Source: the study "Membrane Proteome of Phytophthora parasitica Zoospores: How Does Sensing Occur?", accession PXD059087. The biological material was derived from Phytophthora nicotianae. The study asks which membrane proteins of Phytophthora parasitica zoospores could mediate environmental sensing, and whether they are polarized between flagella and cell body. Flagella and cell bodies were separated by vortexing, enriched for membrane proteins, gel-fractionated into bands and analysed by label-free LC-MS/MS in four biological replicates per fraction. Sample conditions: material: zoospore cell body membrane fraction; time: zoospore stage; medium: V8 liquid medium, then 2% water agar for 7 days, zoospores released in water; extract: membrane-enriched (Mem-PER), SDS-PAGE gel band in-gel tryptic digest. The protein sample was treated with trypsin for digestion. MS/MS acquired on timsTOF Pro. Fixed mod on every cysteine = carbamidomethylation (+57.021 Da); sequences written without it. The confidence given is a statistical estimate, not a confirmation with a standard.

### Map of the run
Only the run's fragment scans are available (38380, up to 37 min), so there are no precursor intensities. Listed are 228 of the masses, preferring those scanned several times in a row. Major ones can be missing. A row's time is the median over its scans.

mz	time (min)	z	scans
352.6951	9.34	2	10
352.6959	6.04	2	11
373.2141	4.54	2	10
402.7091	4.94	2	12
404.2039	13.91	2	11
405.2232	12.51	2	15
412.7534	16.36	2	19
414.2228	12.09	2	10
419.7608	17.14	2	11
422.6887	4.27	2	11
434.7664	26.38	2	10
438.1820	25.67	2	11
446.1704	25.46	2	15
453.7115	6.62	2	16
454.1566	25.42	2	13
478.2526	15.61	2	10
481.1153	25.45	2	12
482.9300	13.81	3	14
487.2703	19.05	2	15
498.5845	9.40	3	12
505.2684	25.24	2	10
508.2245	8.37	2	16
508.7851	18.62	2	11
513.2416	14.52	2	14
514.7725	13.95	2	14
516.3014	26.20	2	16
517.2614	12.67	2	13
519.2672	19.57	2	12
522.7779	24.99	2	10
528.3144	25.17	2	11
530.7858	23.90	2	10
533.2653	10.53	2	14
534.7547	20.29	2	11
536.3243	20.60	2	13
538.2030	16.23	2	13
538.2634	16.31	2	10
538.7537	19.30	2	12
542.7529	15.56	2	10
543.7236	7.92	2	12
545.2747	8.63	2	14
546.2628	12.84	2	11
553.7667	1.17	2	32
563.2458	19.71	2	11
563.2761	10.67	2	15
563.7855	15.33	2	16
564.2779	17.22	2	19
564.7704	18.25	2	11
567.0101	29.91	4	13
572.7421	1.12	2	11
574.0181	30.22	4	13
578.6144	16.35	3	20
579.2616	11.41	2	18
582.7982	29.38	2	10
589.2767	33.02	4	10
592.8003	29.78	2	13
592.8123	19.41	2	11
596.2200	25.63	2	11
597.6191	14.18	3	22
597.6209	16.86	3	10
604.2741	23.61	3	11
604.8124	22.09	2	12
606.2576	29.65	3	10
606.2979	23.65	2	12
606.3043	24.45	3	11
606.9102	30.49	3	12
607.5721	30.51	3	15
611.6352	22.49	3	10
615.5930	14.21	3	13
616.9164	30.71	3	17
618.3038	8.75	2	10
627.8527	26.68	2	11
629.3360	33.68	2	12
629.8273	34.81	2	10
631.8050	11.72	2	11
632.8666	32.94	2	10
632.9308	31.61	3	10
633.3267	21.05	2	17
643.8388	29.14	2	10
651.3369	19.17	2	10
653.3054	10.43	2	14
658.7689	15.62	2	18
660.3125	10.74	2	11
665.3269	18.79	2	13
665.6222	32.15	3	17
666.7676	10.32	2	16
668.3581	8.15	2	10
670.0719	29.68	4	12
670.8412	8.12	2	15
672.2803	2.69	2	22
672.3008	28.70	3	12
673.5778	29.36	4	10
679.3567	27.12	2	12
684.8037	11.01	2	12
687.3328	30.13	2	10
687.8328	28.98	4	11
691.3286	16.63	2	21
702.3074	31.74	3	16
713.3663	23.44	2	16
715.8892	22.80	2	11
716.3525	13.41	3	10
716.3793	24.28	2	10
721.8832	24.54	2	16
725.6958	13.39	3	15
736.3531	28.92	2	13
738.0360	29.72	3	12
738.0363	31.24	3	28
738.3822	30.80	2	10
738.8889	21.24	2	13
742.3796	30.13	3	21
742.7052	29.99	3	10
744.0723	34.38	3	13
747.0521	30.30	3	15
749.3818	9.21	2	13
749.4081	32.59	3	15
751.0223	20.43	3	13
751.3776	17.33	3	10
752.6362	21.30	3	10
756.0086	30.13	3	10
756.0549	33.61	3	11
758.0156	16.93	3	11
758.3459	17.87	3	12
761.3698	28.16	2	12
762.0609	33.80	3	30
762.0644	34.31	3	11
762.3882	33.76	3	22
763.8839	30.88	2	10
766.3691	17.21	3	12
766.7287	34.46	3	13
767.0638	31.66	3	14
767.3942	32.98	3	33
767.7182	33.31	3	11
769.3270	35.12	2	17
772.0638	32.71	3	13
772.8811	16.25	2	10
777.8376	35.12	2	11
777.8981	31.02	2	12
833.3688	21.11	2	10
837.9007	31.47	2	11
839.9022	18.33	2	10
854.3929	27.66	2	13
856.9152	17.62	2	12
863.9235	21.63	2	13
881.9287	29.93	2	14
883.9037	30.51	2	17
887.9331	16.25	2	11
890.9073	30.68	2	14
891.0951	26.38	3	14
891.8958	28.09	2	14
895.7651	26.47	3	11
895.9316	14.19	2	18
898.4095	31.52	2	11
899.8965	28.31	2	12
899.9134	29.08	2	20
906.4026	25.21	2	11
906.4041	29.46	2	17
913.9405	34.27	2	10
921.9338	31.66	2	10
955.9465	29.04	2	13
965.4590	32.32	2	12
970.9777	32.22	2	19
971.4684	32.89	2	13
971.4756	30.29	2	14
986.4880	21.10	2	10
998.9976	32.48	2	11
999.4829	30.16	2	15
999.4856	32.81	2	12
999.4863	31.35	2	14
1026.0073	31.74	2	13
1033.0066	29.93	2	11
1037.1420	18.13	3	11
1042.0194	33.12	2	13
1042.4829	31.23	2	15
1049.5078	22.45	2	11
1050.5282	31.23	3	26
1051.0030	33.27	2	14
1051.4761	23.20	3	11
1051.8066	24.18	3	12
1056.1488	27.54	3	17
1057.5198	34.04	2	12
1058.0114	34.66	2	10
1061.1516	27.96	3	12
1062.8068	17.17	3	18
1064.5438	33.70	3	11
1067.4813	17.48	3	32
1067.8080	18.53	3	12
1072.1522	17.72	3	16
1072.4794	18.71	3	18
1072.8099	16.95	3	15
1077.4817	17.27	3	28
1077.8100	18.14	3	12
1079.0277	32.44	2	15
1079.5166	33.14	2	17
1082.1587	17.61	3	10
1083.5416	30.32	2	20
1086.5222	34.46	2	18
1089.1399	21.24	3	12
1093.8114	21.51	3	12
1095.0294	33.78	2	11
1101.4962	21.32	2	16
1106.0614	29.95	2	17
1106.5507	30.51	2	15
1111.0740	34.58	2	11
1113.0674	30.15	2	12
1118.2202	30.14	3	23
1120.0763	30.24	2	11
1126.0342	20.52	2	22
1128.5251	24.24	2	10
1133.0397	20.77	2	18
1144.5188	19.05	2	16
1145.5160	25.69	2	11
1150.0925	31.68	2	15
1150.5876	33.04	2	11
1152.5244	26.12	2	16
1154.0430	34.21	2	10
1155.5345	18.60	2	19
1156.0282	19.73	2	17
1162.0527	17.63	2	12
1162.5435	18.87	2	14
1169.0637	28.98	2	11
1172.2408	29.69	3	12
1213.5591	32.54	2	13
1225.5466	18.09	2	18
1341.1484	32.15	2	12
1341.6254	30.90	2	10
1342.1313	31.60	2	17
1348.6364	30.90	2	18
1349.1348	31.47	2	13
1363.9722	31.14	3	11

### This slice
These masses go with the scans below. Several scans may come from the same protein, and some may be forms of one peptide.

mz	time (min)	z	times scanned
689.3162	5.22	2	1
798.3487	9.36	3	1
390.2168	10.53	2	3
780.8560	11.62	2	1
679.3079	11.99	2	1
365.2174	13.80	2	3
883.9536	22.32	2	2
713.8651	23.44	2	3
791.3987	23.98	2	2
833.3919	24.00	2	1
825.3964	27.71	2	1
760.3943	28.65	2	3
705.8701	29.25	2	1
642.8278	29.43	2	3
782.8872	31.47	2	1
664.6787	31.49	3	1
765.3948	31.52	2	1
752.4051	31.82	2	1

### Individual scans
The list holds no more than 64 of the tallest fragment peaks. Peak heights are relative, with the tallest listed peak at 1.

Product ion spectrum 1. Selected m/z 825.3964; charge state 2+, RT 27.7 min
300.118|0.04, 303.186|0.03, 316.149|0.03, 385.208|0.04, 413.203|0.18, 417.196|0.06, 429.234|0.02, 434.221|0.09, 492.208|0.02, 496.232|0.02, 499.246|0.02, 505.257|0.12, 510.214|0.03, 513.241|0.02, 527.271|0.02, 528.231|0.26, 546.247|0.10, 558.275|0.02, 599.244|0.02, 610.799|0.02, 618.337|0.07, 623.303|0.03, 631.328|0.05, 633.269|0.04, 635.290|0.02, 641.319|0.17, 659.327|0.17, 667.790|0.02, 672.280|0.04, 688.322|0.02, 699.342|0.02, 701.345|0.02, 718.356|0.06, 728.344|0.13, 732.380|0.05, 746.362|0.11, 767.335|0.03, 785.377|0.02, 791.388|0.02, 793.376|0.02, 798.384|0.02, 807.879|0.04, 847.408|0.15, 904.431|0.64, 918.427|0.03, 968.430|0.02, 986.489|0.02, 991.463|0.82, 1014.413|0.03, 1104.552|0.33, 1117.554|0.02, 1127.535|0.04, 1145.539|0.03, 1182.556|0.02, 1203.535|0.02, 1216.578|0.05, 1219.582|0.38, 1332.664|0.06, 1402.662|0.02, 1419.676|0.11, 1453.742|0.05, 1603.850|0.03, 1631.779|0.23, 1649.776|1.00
Fragment matches:
m/z 434.221: y3
m/z 505.257: y4
m/z 618.337: y5
m/z 732.380: y6
m/z 847.408: y7
m/z 904.431: y8
m/z 991.463: y9
m/z 496.232: y9²⁺
m/z 1104.552: y10
m/z 1219.582: y11
m/z 1332.664: y12
m/z 1419.676: y13
m/z 546.247: b5
m/z 659.327: b6
m/z 746.362: b7
m/z 1145.539: b11
m/z 1216.578: b12
m/z 417.196: y3-NH3
m/z 1402.662: y13-NH3
m/z 701.345: y13-H2O²⁺
m/z 300.118: b3-H2O
m/z 413.203: b4-H2O
m/z 528.231: b5-H2O
m/z 641.319: b6-H2O
m/z 728.344: b7-H2O
m/z 785.377: b8-H2O
m/z 1127.535: b11-H2O
m/z 631.328: a6
m/z 1649.776: prec
m/z 316.149: int. SID
m/z 429.234: int. SIDL
Peptide call: ETSIDLSGDNLAMQR [0.99]
Protein: Chaperone dnaK (AM587_10010429, W2HXT6)

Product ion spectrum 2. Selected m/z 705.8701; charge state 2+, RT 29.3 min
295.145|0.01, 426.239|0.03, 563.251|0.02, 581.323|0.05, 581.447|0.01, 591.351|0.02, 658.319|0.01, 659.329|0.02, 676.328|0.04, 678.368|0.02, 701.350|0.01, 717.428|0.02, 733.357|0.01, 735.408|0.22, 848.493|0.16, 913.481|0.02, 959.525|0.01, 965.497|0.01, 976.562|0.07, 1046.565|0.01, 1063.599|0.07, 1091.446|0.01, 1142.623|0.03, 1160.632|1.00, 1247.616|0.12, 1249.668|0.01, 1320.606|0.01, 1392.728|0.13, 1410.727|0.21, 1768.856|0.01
Fragment matches:
m/z 591.351: y5
m/z 735.408: y7
m/z 848.493: y8
m/z 976.562: y9
m/z 1063.599: y10
m/z 1160.632: y11
m/z 563.251: b5
m/z 676.328: b6
m/z 733.357: b7
m/z 959.525: y9-NH3
m/z 1046.565: y10-NH3
m/z 1142.623: y11-H2O
m/z 658.319: b6-H2O
m/z 1247.616: b12-NH3
m/z 1410.727: prec
m/z 426.239: int. PSQI
Peptide call: YSPSQIGSMVLTK [0.99]
Protein: Chaperone dnaK (AM587_10010429, W2HXT6)

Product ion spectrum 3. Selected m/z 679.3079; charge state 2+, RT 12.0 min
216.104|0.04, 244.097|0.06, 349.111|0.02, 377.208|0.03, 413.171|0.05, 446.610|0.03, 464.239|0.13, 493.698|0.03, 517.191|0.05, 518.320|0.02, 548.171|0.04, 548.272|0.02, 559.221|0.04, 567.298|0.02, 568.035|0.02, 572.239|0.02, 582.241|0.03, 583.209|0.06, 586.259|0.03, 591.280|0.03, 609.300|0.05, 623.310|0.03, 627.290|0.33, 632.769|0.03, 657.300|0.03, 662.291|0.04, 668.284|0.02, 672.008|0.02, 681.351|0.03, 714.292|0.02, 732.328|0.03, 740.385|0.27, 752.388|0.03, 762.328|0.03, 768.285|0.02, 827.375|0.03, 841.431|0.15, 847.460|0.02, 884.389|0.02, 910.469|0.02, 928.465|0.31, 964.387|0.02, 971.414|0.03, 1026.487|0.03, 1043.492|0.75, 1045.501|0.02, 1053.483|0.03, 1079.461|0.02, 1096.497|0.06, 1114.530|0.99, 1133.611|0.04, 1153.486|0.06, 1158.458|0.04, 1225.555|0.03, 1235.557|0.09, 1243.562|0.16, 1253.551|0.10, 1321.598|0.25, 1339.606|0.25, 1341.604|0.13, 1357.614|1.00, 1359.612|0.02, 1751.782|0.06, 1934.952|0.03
Fragment matches:
m/z 377.208: y3
m/z 464.239: y4
m/z 740.385: y6
m/z 841.431: y7
m/z 928.465: y8
m/z 1043.492: y9
m/z 1114.530: y10
m/z 1243.562: y11
m/z 244.097: b2
m/z 517.191: b5
m/z 609.300: y5-H2O
m/z 910.469: y8-H2O
m/z 1225.555: y11-H2O
m/z 714.292: b7-NH3
m/z 964.387: b9-NH3
m/z 1357.614: prec
Peptide call: NEADSTLYSTEK [0.99]
Protein: Chaperone dnaK (AM587_10010429, W2HXT6)

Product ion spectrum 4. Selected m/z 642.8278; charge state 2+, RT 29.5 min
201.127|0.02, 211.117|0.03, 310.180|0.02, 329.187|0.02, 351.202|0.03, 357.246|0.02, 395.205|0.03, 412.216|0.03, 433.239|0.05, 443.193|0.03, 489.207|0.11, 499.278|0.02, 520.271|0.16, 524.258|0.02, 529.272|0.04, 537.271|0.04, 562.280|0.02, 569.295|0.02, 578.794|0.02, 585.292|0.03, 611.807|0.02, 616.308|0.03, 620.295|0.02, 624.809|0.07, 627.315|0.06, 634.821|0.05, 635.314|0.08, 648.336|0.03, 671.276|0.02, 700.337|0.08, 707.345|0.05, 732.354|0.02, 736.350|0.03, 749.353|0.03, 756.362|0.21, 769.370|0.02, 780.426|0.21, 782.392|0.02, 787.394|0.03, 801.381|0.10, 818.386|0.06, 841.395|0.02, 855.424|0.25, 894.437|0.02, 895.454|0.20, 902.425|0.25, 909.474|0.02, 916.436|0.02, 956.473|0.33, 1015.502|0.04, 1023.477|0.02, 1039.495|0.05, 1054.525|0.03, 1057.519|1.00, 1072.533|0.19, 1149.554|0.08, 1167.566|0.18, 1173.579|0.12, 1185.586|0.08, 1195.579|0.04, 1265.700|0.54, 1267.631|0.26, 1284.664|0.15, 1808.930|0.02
Fragment matches:
m/z 351.202: y3
m/z 627.315: y5
m/z 756.362: y6
m/z 855.424: y7
m/z 956.473: y8
m/z 1057.519: y9
m/z 529.272: y9²⁺
m/z 1185.586: y10
m/z 329.187: b3
m/z 787.394: b7
m/z 1039.495: y9-H2O
m/z 1167.566: y10-H2O
m/z 412.216: b4-H2O
m/z 769.370: b7-H2O
m/z 916.436: b8-H2O
Peptide call: VQTTVEEFFGK [0.99]
Protein: Chaperone dnaK (AM587_10010429, W2HXT6)
Likely interfering peptide: EVYDFLSSAGAK (2+, m/z 643.82): y5 433.239, y6 520.271, y8 780.426, y9 895.454

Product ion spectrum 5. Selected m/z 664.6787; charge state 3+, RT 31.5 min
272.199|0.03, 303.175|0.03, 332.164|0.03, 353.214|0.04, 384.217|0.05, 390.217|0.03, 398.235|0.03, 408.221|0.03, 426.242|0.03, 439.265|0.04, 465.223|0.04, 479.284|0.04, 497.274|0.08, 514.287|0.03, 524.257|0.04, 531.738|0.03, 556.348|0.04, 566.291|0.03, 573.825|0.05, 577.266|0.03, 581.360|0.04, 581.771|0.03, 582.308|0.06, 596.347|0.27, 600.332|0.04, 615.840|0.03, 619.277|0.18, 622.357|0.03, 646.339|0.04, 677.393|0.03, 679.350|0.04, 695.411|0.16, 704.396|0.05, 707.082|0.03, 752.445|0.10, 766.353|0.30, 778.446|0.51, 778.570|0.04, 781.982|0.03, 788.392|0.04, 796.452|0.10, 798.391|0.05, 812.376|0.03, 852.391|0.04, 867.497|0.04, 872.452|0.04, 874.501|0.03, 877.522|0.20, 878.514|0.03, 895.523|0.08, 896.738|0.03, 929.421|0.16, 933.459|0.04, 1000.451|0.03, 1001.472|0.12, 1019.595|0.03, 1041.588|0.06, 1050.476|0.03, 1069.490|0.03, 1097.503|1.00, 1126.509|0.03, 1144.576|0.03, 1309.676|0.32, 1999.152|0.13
Fragment matches:
m/z 303.175: y2
m/z 390.217: y3
m/z 619.277: y5
m/z 766.353: y6
m/z 929.421: y7
m/z 1000.451: y8
m/z 1097.503: y9
m/z 426.242: b4
m/z 497.274: b5
m/z 596.347: b6
m/z 695.411: b7
m/z 796.452: b8
m/z 895.523: b9
m/z 408.221: b4-H2O
m/z 677.393: b7-H2O
m/z 778.446: b8-H2O
m/z 877.522: b9-H2O
m/z 878.514: b9-NH3
m/z 332.164: int. PAY
Peptide call: PVTQAVVTVPAYFNDSQR [0.99]
Protein: Chaperone dnaK (AM587_10010429, W2HXT6)

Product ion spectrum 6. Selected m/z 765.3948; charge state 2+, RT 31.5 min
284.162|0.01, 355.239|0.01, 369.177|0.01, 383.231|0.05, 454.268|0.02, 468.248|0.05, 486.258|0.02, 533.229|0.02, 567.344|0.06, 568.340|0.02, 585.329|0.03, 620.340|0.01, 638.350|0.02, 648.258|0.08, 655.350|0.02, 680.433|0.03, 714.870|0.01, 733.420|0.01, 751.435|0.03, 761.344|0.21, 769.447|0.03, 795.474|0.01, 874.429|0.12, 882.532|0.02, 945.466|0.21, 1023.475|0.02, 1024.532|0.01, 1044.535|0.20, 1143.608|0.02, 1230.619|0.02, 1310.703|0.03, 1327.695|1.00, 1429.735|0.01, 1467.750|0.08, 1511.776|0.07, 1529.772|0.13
Fragment matches:
m/z 533.229: y4
m/z 648.258: y5
m/z 761.344: y6
m/z 874.429: y7
m/z 945.466: y8
m/z 1044.535: y9
m/z 1143.608: y10
m/z 1230.619: y11
m/z 1327.695: y12
m/z 714.870: y13²⁺
m/z 486.258: b5
m/z 585.329: b6
m/z 769.447: b8
m/z 882.532: b9
m/z 655.350: y12-H2O²⁺
m/z 369.177: b4-H2O
m/z 468.248: b5-H2O
m/z 638.350: b7-H2O
m/z 751.435: b8-H2O
m/z 284.162: int. PSV
m/z 383.231: int. PSVV
m/z 454.268: int. PSVVA
Peptide call: TTPSVVAILDNDER [0.99]
Protein: Chaperone dnaK (AM587_10010429, W2HXT6)

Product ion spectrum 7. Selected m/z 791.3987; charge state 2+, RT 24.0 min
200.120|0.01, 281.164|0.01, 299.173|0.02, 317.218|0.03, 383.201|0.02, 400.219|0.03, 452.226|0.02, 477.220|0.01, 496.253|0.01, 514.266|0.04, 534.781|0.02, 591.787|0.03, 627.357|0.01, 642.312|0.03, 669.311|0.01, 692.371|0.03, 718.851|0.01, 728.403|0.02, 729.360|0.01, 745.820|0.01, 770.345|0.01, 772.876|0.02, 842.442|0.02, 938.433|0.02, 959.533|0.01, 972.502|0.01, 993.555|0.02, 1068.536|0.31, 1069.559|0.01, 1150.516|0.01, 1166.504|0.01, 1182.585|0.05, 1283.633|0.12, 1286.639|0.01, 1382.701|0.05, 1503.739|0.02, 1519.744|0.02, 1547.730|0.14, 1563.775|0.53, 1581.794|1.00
Fragment matches:
m/z 317.218: y3
m/z 627.357: y5
m/z 728.403: y6
m/z 842.442: y7
m/z 1068.536: y9
m/z 534.781: y9²⁺
m/z 1182.585: y10
m/z 591.787: y10²⁺
m/z 1283.633: y11
m/z 642.312: y11²⁺
m/z 1382.701: y12
m/z 299.173: b3
m/z 400.219: b4
m/z 514.266: b5
m/z 718.851: y13-NH3²⁺
m/z 281.164: b3-H2O
m/z 496.253: b5-H2O
m/z 938.433: b9-NH3
m/z 1581.794: prec
Peptide call: QAVTNPENTFYAVK [0.99]
Protein: Chaperone dnaK (AM587_10010429, W2HXT6)

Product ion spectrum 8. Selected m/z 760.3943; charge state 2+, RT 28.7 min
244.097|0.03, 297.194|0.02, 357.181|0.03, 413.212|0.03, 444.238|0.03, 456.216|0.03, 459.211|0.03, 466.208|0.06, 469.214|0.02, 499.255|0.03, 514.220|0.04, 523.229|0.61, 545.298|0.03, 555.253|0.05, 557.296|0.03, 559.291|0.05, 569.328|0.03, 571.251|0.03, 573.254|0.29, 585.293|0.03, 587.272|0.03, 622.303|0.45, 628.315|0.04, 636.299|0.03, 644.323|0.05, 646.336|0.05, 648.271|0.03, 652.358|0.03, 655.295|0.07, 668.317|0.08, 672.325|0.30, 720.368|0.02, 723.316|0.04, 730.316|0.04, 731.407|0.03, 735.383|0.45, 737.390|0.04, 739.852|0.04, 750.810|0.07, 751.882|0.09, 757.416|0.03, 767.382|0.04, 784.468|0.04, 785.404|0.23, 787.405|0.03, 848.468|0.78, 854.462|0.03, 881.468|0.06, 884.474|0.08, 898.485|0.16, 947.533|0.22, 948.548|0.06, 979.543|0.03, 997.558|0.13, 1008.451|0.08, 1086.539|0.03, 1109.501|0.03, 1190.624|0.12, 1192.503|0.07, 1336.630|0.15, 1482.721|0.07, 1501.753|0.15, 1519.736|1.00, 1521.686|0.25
Fragment matches:
m/z 466.208: y4
m/z 523.229: y5
m/z 622.303: y6
m/z 735.383: y7
m/z 848.468: y8
m/z 947.533: y9
m/z 1190.624: y11
m/z 652.358: y12²⁺
m/z 573.254: b5
m/z 672.325: b6
m/z 785.404: b7
m/z 898.485: b8
m/z 997.558: b9
m/z 784.468: y8-CH4SO
m/z 655.295: b6-NH3
m/z 881.468: b8-NH3
m/z 979.543: b9-H2O
m/z 644.323: a6
m/z 751.882: prec-NH3²⁺
Peptide call: SEINEVILVGGM(ox)SR [0.98]
Protein: Chaperone dnaK (AM587_10010429, W2HXT6)

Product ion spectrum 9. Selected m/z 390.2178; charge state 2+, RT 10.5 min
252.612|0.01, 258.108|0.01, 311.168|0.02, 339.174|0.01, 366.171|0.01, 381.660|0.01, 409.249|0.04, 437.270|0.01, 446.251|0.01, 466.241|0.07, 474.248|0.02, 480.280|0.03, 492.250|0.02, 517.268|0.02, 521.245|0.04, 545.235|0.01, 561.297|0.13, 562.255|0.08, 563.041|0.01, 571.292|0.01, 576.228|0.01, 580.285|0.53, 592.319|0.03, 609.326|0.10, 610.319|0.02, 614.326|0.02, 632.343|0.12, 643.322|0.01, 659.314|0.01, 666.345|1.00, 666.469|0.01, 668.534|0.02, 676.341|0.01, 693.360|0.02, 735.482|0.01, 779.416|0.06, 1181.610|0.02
Fragment matches:
m/z 409.249: y3
m/z 480.280: y4
m/z 609.326: y5
m/z 666.345: y6
m/z 258.108: int. GEA
Peptide call: IGEAVYK [0.65]
Protein: Chaperone dnaK (AM587_10010429, W2HXT6), if the peptide is right

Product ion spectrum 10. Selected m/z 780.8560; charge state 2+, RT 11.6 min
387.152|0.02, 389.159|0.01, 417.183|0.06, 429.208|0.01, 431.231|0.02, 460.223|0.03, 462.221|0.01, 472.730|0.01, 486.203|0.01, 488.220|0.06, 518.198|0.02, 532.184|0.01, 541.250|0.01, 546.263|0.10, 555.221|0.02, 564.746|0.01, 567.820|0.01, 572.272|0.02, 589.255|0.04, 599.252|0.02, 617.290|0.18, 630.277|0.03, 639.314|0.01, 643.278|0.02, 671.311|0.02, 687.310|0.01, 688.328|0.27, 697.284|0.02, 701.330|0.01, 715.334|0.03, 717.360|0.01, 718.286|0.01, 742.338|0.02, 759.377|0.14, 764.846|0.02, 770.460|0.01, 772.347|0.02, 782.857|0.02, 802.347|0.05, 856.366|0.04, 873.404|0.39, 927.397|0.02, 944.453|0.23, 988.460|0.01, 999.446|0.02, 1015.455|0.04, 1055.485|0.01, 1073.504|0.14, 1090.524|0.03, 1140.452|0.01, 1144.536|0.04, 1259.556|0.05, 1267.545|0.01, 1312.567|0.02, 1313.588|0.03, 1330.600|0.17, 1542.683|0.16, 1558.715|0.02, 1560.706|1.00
Fragment matches:
m/z 431.231: y3
m/z 546.263: y4
m/z 617.290: y5
m/z 688.328: y6
m/z 759.377: y7
m/z 873.404: y8
m/z 944.453: y9
m/z 472.730: y9²⁺
m/z 1073.504: y10
m/z 1144.536: y11
m/z 1259.556: y12
m/z 630.277: y12²⁺
m/z 1330.600: y13
m/z 715.334: y14²⁺
m/z 417.183: b4
m/z 488.220: b5
m/z 802.347: b8
m/z 1015.455: b11
m/z 671.311: y6-NH3
m/z 742.338: y7-NH3
m/z 1055.485: y10-H2O
m/z 1312.567: y13-H2O
m/z 1313.588: y13-NH3
m/z 599.252: b6-H2O
m/z 856.366: b9-NH3
m/z 927.397: b10-NH3
m/z 460.223: a5
m/z 772.347: prec-NH3²⁺
m/z 1560.706: prec
m/z 387.152: int. ADAE
Peptide call: MVADAEANAAADQQR [0.99]
Protein: Chaperone dnaK (AM587_10010429, W2HXT6)

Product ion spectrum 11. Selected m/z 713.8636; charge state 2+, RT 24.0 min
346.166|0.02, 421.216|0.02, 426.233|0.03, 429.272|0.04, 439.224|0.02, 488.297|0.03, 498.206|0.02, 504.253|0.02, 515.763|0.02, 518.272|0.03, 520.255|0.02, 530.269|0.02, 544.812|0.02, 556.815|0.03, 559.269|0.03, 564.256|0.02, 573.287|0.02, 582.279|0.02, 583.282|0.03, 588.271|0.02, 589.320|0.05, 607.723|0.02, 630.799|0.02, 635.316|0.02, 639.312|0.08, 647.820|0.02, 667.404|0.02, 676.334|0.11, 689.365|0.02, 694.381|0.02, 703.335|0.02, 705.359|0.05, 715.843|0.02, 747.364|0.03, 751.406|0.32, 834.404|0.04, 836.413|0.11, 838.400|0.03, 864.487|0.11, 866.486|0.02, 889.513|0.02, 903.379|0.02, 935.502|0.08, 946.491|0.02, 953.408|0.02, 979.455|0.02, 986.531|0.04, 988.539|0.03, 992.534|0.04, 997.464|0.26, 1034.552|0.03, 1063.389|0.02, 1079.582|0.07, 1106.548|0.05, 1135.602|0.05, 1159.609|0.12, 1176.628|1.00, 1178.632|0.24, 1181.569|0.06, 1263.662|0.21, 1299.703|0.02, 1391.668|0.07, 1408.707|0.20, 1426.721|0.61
Relative to scan 2, the neutral mass is about 15.99 Da heavier. The peaks in common include scan 2's b6. Moved by the same mass: scan 2's y7 to 751.406, y8 to 864.487, y9 to 992.534, y10 to 1079.582, y11 to 1176.628.
Fragment matches:
m/z 694.381: y6
m/z 751.406: y7
m/z 864.487: y8
m/z 992.534: y9
m/z 1079.582: y10
m/z 1176.628: y11
m/z 1263.662: y12
m/z 676.334: b6
m/z 1159.609: y11-NH3
m/z 705.359: prec-NH3²⁺
m/z 1426.721: prec
m/z 426.233: int. PSQI
Peptide call: YSPSQIGSM(ox)VLTK [0.99]
Protein: Chaperone dnaK (AM587_10010429, W2HXT6)

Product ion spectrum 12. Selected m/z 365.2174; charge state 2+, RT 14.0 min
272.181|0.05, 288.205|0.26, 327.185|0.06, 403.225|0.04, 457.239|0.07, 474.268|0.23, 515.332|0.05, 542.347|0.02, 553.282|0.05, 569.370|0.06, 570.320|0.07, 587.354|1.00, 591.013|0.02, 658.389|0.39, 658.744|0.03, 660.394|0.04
Fragment matches:
m/z 288.205: y2
m/z 403.225: y3
m/z 474.268: y4
m/z 587.354: y5
m/z 658.389: y6
m/z 457.239: y4-NH3
m/z 570.320: y5-NH3
Peptide call: AALADLR [0.99]
Protein: Chaperone dnaK (AM587_10010429, W2HXT6)

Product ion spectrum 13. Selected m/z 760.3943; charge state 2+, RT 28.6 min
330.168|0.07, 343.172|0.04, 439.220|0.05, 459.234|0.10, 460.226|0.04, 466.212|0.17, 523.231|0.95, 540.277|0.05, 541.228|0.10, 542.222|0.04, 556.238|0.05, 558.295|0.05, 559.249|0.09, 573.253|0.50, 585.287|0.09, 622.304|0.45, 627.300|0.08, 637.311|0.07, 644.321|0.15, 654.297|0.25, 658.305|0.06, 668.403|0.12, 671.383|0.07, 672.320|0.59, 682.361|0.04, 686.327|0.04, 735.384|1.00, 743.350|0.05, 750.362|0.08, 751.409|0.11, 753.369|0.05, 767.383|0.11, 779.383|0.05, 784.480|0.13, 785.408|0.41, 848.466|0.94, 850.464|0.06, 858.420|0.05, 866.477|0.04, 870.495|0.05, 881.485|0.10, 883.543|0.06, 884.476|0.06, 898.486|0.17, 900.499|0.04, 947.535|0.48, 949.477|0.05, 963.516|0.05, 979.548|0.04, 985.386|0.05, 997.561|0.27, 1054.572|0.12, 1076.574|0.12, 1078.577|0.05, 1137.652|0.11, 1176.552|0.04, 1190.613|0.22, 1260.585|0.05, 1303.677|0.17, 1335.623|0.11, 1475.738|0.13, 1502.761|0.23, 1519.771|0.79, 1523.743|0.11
Same precursor as scan 8 and at about the same time. Recurring here: that scan's b9, y4, y5, y6, y7, y8, y9 and y11.
Fragment matches:
m/z 466.212: y4
m/z 523.231: y5
m/z 622.304: y6
m/z 735.384: y7
m/z 848.466: y8
m/z 947.535: y9
m/z 1076.574: y10
m/z 1190.613: y11
m/z 330.168: b3
m/z 573.253: b5
m/z 672.320: b6
m/z 785.408: b7
m/z 898.486: b8
m/z 997.561: b9
m/z 1054.572: b10
m/z 459.234: y5-CH4SO
m/z 671.383: y7-CH4SO
m/z 883.543: y9-CH4SO
m/z 767.383: b7-H2O
m/z 979.548: b9-H2O
m/z 870.495: a8
Peptide call: SEINEVILVGGM(ox)SR [0.99]
Protein: Chaperone dnaK (AM587_10010429, W2HXT6)

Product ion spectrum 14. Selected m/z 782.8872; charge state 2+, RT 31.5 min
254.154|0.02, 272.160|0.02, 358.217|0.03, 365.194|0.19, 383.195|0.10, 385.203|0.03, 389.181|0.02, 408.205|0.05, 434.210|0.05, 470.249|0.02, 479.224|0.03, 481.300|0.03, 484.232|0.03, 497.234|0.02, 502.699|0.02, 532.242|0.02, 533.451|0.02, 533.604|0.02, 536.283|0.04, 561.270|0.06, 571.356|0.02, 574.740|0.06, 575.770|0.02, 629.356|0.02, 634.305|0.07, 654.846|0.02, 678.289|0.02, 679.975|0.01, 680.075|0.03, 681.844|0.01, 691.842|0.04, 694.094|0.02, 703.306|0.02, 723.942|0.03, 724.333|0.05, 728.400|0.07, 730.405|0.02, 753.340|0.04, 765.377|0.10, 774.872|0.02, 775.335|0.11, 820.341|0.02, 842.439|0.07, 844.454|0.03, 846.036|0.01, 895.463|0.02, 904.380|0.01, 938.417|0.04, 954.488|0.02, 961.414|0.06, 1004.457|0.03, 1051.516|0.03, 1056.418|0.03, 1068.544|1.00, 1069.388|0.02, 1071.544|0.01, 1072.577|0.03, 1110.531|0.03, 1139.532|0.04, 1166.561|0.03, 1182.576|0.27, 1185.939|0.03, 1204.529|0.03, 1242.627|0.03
Relative to scan 7, this peptide measures about 17.02 Da lighter. The peaks in common include scan 7's y6, y7, y9 and y10. Shifted by that mass: scan 7's b4 to 383.195, b5 to 497.234.
Fragment matches:
m/z 728.400: y6
m/z 842.439: y7
m/z 1068.544: y9
m/z 1182.576: y10
m/z 691.842: y12²⁺
m/z 383.195: b4
m/z 497.234: b5
m/z 938.417: b9
m/z 1051.516: y9-NH3
m/z 479.224: b5-H2O
m/z 820.341: b8-NH3
m/z 254.154: a3
m/z 272.160: int. AVT
Peptide call: (pyro)-QAVTNPENTFYAVK [0.90]
Protein: Chaperone dnaK (AM587_10010429, W2HXT6)

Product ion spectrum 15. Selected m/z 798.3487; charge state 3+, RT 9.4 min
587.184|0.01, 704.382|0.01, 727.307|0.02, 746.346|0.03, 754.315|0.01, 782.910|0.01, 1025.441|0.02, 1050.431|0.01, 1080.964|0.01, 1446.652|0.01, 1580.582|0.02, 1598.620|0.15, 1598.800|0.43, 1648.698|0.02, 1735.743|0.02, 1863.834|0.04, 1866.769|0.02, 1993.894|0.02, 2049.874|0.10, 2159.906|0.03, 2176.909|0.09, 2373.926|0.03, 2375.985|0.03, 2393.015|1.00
Fragment matches:
m/z 746.346: y6
m/z 1446.652: y12
m/z 1648.698: y14
m/z 1735.743: y15
m/z 1863.834: y17
m/z 2049.874: y19
m/z 1025.441: y19²⁺
m/z 1050.431: b20²⁺
m/z 2159.906: y20-H2O
m/z 1080.964: y20-NH3²⁺
m/z 727.307: b8-H2O
m/z 2393.015: prec
Peptide call: SQQGEGASSDDKDENVHDAEFK [0.90]
Protein: Chaperone dnaK (AM587_10010429, W2HXT6)

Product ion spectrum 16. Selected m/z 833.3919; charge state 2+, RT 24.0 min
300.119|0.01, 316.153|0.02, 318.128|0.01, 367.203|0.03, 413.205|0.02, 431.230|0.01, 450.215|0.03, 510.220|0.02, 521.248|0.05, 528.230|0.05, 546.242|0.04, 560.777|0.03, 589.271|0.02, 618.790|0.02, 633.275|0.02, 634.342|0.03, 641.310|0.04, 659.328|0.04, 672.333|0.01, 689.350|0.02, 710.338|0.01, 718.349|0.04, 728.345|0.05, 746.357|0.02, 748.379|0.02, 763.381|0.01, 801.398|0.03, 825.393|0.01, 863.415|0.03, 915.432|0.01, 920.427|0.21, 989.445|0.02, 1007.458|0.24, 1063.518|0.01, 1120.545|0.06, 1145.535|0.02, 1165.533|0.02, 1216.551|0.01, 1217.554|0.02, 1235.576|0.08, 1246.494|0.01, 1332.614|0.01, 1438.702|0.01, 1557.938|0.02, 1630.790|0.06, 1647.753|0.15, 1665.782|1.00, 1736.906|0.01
Relative to scan 1, this peptide measures about 15.99 Da heavier. The peaks in common include scan 1's b5, b6, b7 and b11. Moved by the same mass: scan 1's y3 to 450.215, y4 to 521.248, y5 to 634.342, y6 to 748.379, y7 to 863.415.
Fragment matches:
m/z 450.215: y3
m/z 521.248: y4
m/z 634.342: y5
m/z 748.379: y6
m/z 863.415: y7
m/z 920.427: y8
m/z 1007.458: y9
m/z 1120.545: y10
m/z 560.777: y10²⁺
m/z 1235.576: y11
m/z 718.349: y13²⁺
m/z 318.128: b3
m/z 546.242: b5
m/z 659.328: b6
m/z 746.357: b7
m/z 1145.535: b11
m/z 989.445: y9-H2O
m/z 1217.554: y11-H2O
m/z 300.119: b3-H2O
m/z 413.205: b4-H2O
m/z 528.230: b5-H2O
m/z 641.310: b6-H2O
m/z 728.345: b7-H2O
m/z 801.398: prec-CH4SO²⁺
m/z 1665.782: prec
m/z 316.153: int. SID
Peptide call: ETSIDLSGDNLAM(ox)QR [0.99]
Protein: Chaperone dnaK (AM587_10010429, W2HXT6)

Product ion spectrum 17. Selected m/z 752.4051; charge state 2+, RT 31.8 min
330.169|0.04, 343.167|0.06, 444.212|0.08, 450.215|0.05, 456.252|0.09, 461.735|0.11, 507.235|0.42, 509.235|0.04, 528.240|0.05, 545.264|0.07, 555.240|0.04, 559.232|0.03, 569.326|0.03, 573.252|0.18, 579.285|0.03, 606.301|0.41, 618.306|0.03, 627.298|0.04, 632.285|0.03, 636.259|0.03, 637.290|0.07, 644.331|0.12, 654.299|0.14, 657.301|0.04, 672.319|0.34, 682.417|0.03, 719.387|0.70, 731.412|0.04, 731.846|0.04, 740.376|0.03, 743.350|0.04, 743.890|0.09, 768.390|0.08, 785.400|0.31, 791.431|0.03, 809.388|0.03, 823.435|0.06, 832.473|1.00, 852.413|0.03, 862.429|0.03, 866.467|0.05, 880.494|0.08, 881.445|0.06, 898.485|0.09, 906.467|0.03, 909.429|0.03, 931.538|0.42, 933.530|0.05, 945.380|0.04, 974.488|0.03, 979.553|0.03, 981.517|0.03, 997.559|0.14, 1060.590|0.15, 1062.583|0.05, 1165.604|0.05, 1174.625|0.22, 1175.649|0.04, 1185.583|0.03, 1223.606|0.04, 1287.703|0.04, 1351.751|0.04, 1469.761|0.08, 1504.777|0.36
Against scan 8, the neutral mass is about 15.98 Da lighter. The peaks in common include scan 8's b5, b6, b7, b8 and b9. Moved by the same mass: that scan's y8 to 832.473, y9 to 931.538, y11 to 1174.625.
Fragment matches:
m/z 450.215: y4
m/z 507.235: y5
m/z 606.301: y6
m/z 719.387: y7
m/z 832.473: y8
m/z 931.538: y9
m/z 1060.590: y10
m/z 1174.625: y11
m/z 1287.703: y12
m/z 330.169: b3
m/z 444.212: b4
m/z 573.252: b5
m/z 672.319: b6
m/z 785.400: b7
m/z 898.485: b8
m/z 997.559: b9
m/z 555.240: b5-H2O
m/z 654.299: b6-H2O
m/z 768.390: b7-NH3
m/z 880.494: b8-H2O
m/z 979.553: b9-H2O
m/z 743.890: prec-NH3²⁺
Peptide call: SEINEVILVGGMSR [0.90]
Protein: Chaperone dnaK (AM587_10010429, W2HXT6)

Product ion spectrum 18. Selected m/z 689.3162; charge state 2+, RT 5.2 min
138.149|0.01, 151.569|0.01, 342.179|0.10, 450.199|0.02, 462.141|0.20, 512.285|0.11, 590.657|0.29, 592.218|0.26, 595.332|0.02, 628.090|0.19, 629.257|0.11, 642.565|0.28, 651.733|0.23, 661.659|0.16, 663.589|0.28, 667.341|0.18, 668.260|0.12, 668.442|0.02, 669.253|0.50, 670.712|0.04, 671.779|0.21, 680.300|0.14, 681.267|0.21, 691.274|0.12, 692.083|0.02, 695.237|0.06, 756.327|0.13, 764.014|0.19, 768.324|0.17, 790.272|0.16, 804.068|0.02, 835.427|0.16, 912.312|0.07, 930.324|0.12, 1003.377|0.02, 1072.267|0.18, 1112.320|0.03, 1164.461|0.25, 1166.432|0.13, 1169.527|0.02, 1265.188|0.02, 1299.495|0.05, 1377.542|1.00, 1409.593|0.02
Fragment matches: -
Peptide call: no reliable match

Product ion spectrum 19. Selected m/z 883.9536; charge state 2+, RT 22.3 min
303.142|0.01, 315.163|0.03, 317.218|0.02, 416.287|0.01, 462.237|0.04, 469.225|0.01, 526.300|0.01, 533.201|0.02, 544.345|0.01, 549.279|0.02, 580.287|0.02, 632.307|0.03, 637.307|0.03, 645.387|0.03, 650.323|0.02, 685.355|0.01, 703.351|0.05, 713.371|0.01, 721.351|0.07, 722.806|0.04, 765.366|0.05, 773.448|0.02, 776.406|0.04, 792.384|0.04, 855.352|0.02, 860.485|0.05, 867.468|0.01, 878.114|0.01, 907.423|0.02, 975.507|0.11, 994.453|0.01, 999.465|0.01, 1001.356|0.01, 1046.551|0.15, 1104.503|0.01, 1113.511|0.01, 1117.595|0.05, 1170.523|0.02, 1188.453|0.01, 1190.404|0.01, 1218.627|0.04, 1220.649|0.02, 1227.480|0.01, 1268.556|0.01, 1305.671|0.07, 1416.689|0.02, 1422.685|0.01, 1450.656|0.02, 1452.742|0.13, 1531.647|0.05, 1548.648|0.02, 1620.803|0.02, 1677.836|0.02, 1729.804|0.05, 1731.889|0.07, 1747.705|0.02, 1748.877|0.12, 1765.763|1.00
Fragment matches:
m/z 317.218: y3
m/z 416.287: y4
m/z 544.345: y5
m/z 645.387: y6
m/z 773.448: y7
m/z 860.485: y8
m/z 975.507: y9
m/z 1046.551: y10
m/z 1117.595: y11
m/z 1218.627: y12
m/z 1305.671: y13
m/z 1452.742: y14
m/z 776.406: y15²⁺
m/z 315.163: b3
m/z 462.237: b4
m/z 650.323: b6
m/z 721.351: b7
m/z 792.384: b8
m/z 907.423: b9
m/z 994.453: b10
m/z 1450.656: b14
m/z 1620.803: b16
m/z 632.307: b6-H2O
m/z 703.351: b7-H2O
m/z 1104.503: b11-H2O
m/z 1422.685: a14
Peptide call: SQVFSTAADSQTQVGIK [0.99]
Protein: Chaperone dnaK (AM587_10010429, W2HXT6)
Likely interfering peptide: FSSCGGGGGSFGAGGGFGSR (2+, m/z 883.37): y6 580.287, y7 637.307, y9 765.366, y11 999.465, y13 1113.511, y14 1170.523

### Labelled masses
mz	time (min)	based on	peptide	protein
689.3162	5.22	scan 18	unknown	-
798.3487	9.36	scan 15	SQQGEGASSDDKDENVHDAEFK	Chaperone dnaK (W2HXT6)
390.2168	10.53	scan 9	IGEAVYK (uncertain)	Chaperone dnaK (W2HXT6), if the peptide is right
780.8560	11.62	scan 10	MVADAEANAAADQQR	Chaperone dnaK (W2HXT6)
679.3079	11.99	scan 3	NEADSTLYSTEK	Chaperone dnaK (W2HXT6)
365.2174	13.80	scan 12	AALADLR	Chaperone dnaK (W2HXT6)
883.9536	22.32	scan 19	SQVFSTAADSQTQVGIK	Chaperone dnaK (W2HXT6)
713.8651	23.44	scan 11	YSPSQIGSM(ox)VLTK	Chaperone dnaK (W2HXT6)
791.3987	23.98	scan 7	QAVTNPENTFYAVK	Chaperone dnaK (W2HXT6)
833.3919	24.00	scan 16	ETSIDLSGDNLAM(ox)QR	Chaperone dnaK (W2HXT6)
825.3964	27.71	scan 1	ETSIDLSGDNLAMQR	Chaperone dnaK (W2HXT6)
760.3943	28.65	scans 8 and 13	SEINEVILVGGM(ox)SR	Chaperone dnaK (W2HXT6)
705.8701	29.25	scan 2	YSPSQIGSMVLTK	Chaperone dnaK (W2HXT6)
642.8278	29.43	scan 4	VQTTVEEFFGK	Chaperone dnaK (W2HXT6)
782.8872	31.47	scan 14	(pyro)-QAVTNPENTFYAVK	Chaperone dnaK (W2HXT6)
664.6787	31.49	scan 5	PVTQAVVTVPAYFNDSQR	Chaperone dnaK (W2HXT6)
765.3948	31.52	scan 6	TTPSVVAILDNDER	Chaperone dnaK (W2HXT6)
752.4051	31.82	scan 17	SEINEVILVGGMSR	Chaperone dnaK (W2HXT6)

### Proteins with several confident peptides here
- Scans 1, 2, 3, 4, 5, 6, 7, 8, 10, 11, 12, 13, 14, 15, 16, 17 and 19: 12 peptides of Chaperone dnaK (AM587_10010429, W2HXT6). These scans cover residues 57-70, 79-92, 133-145, 157-174, 265-279, 350-363, 367-377, 441-457, 533-547, 555-566, 585-591 and 623-644 of its 648 residues. Scan 9 may belong here too.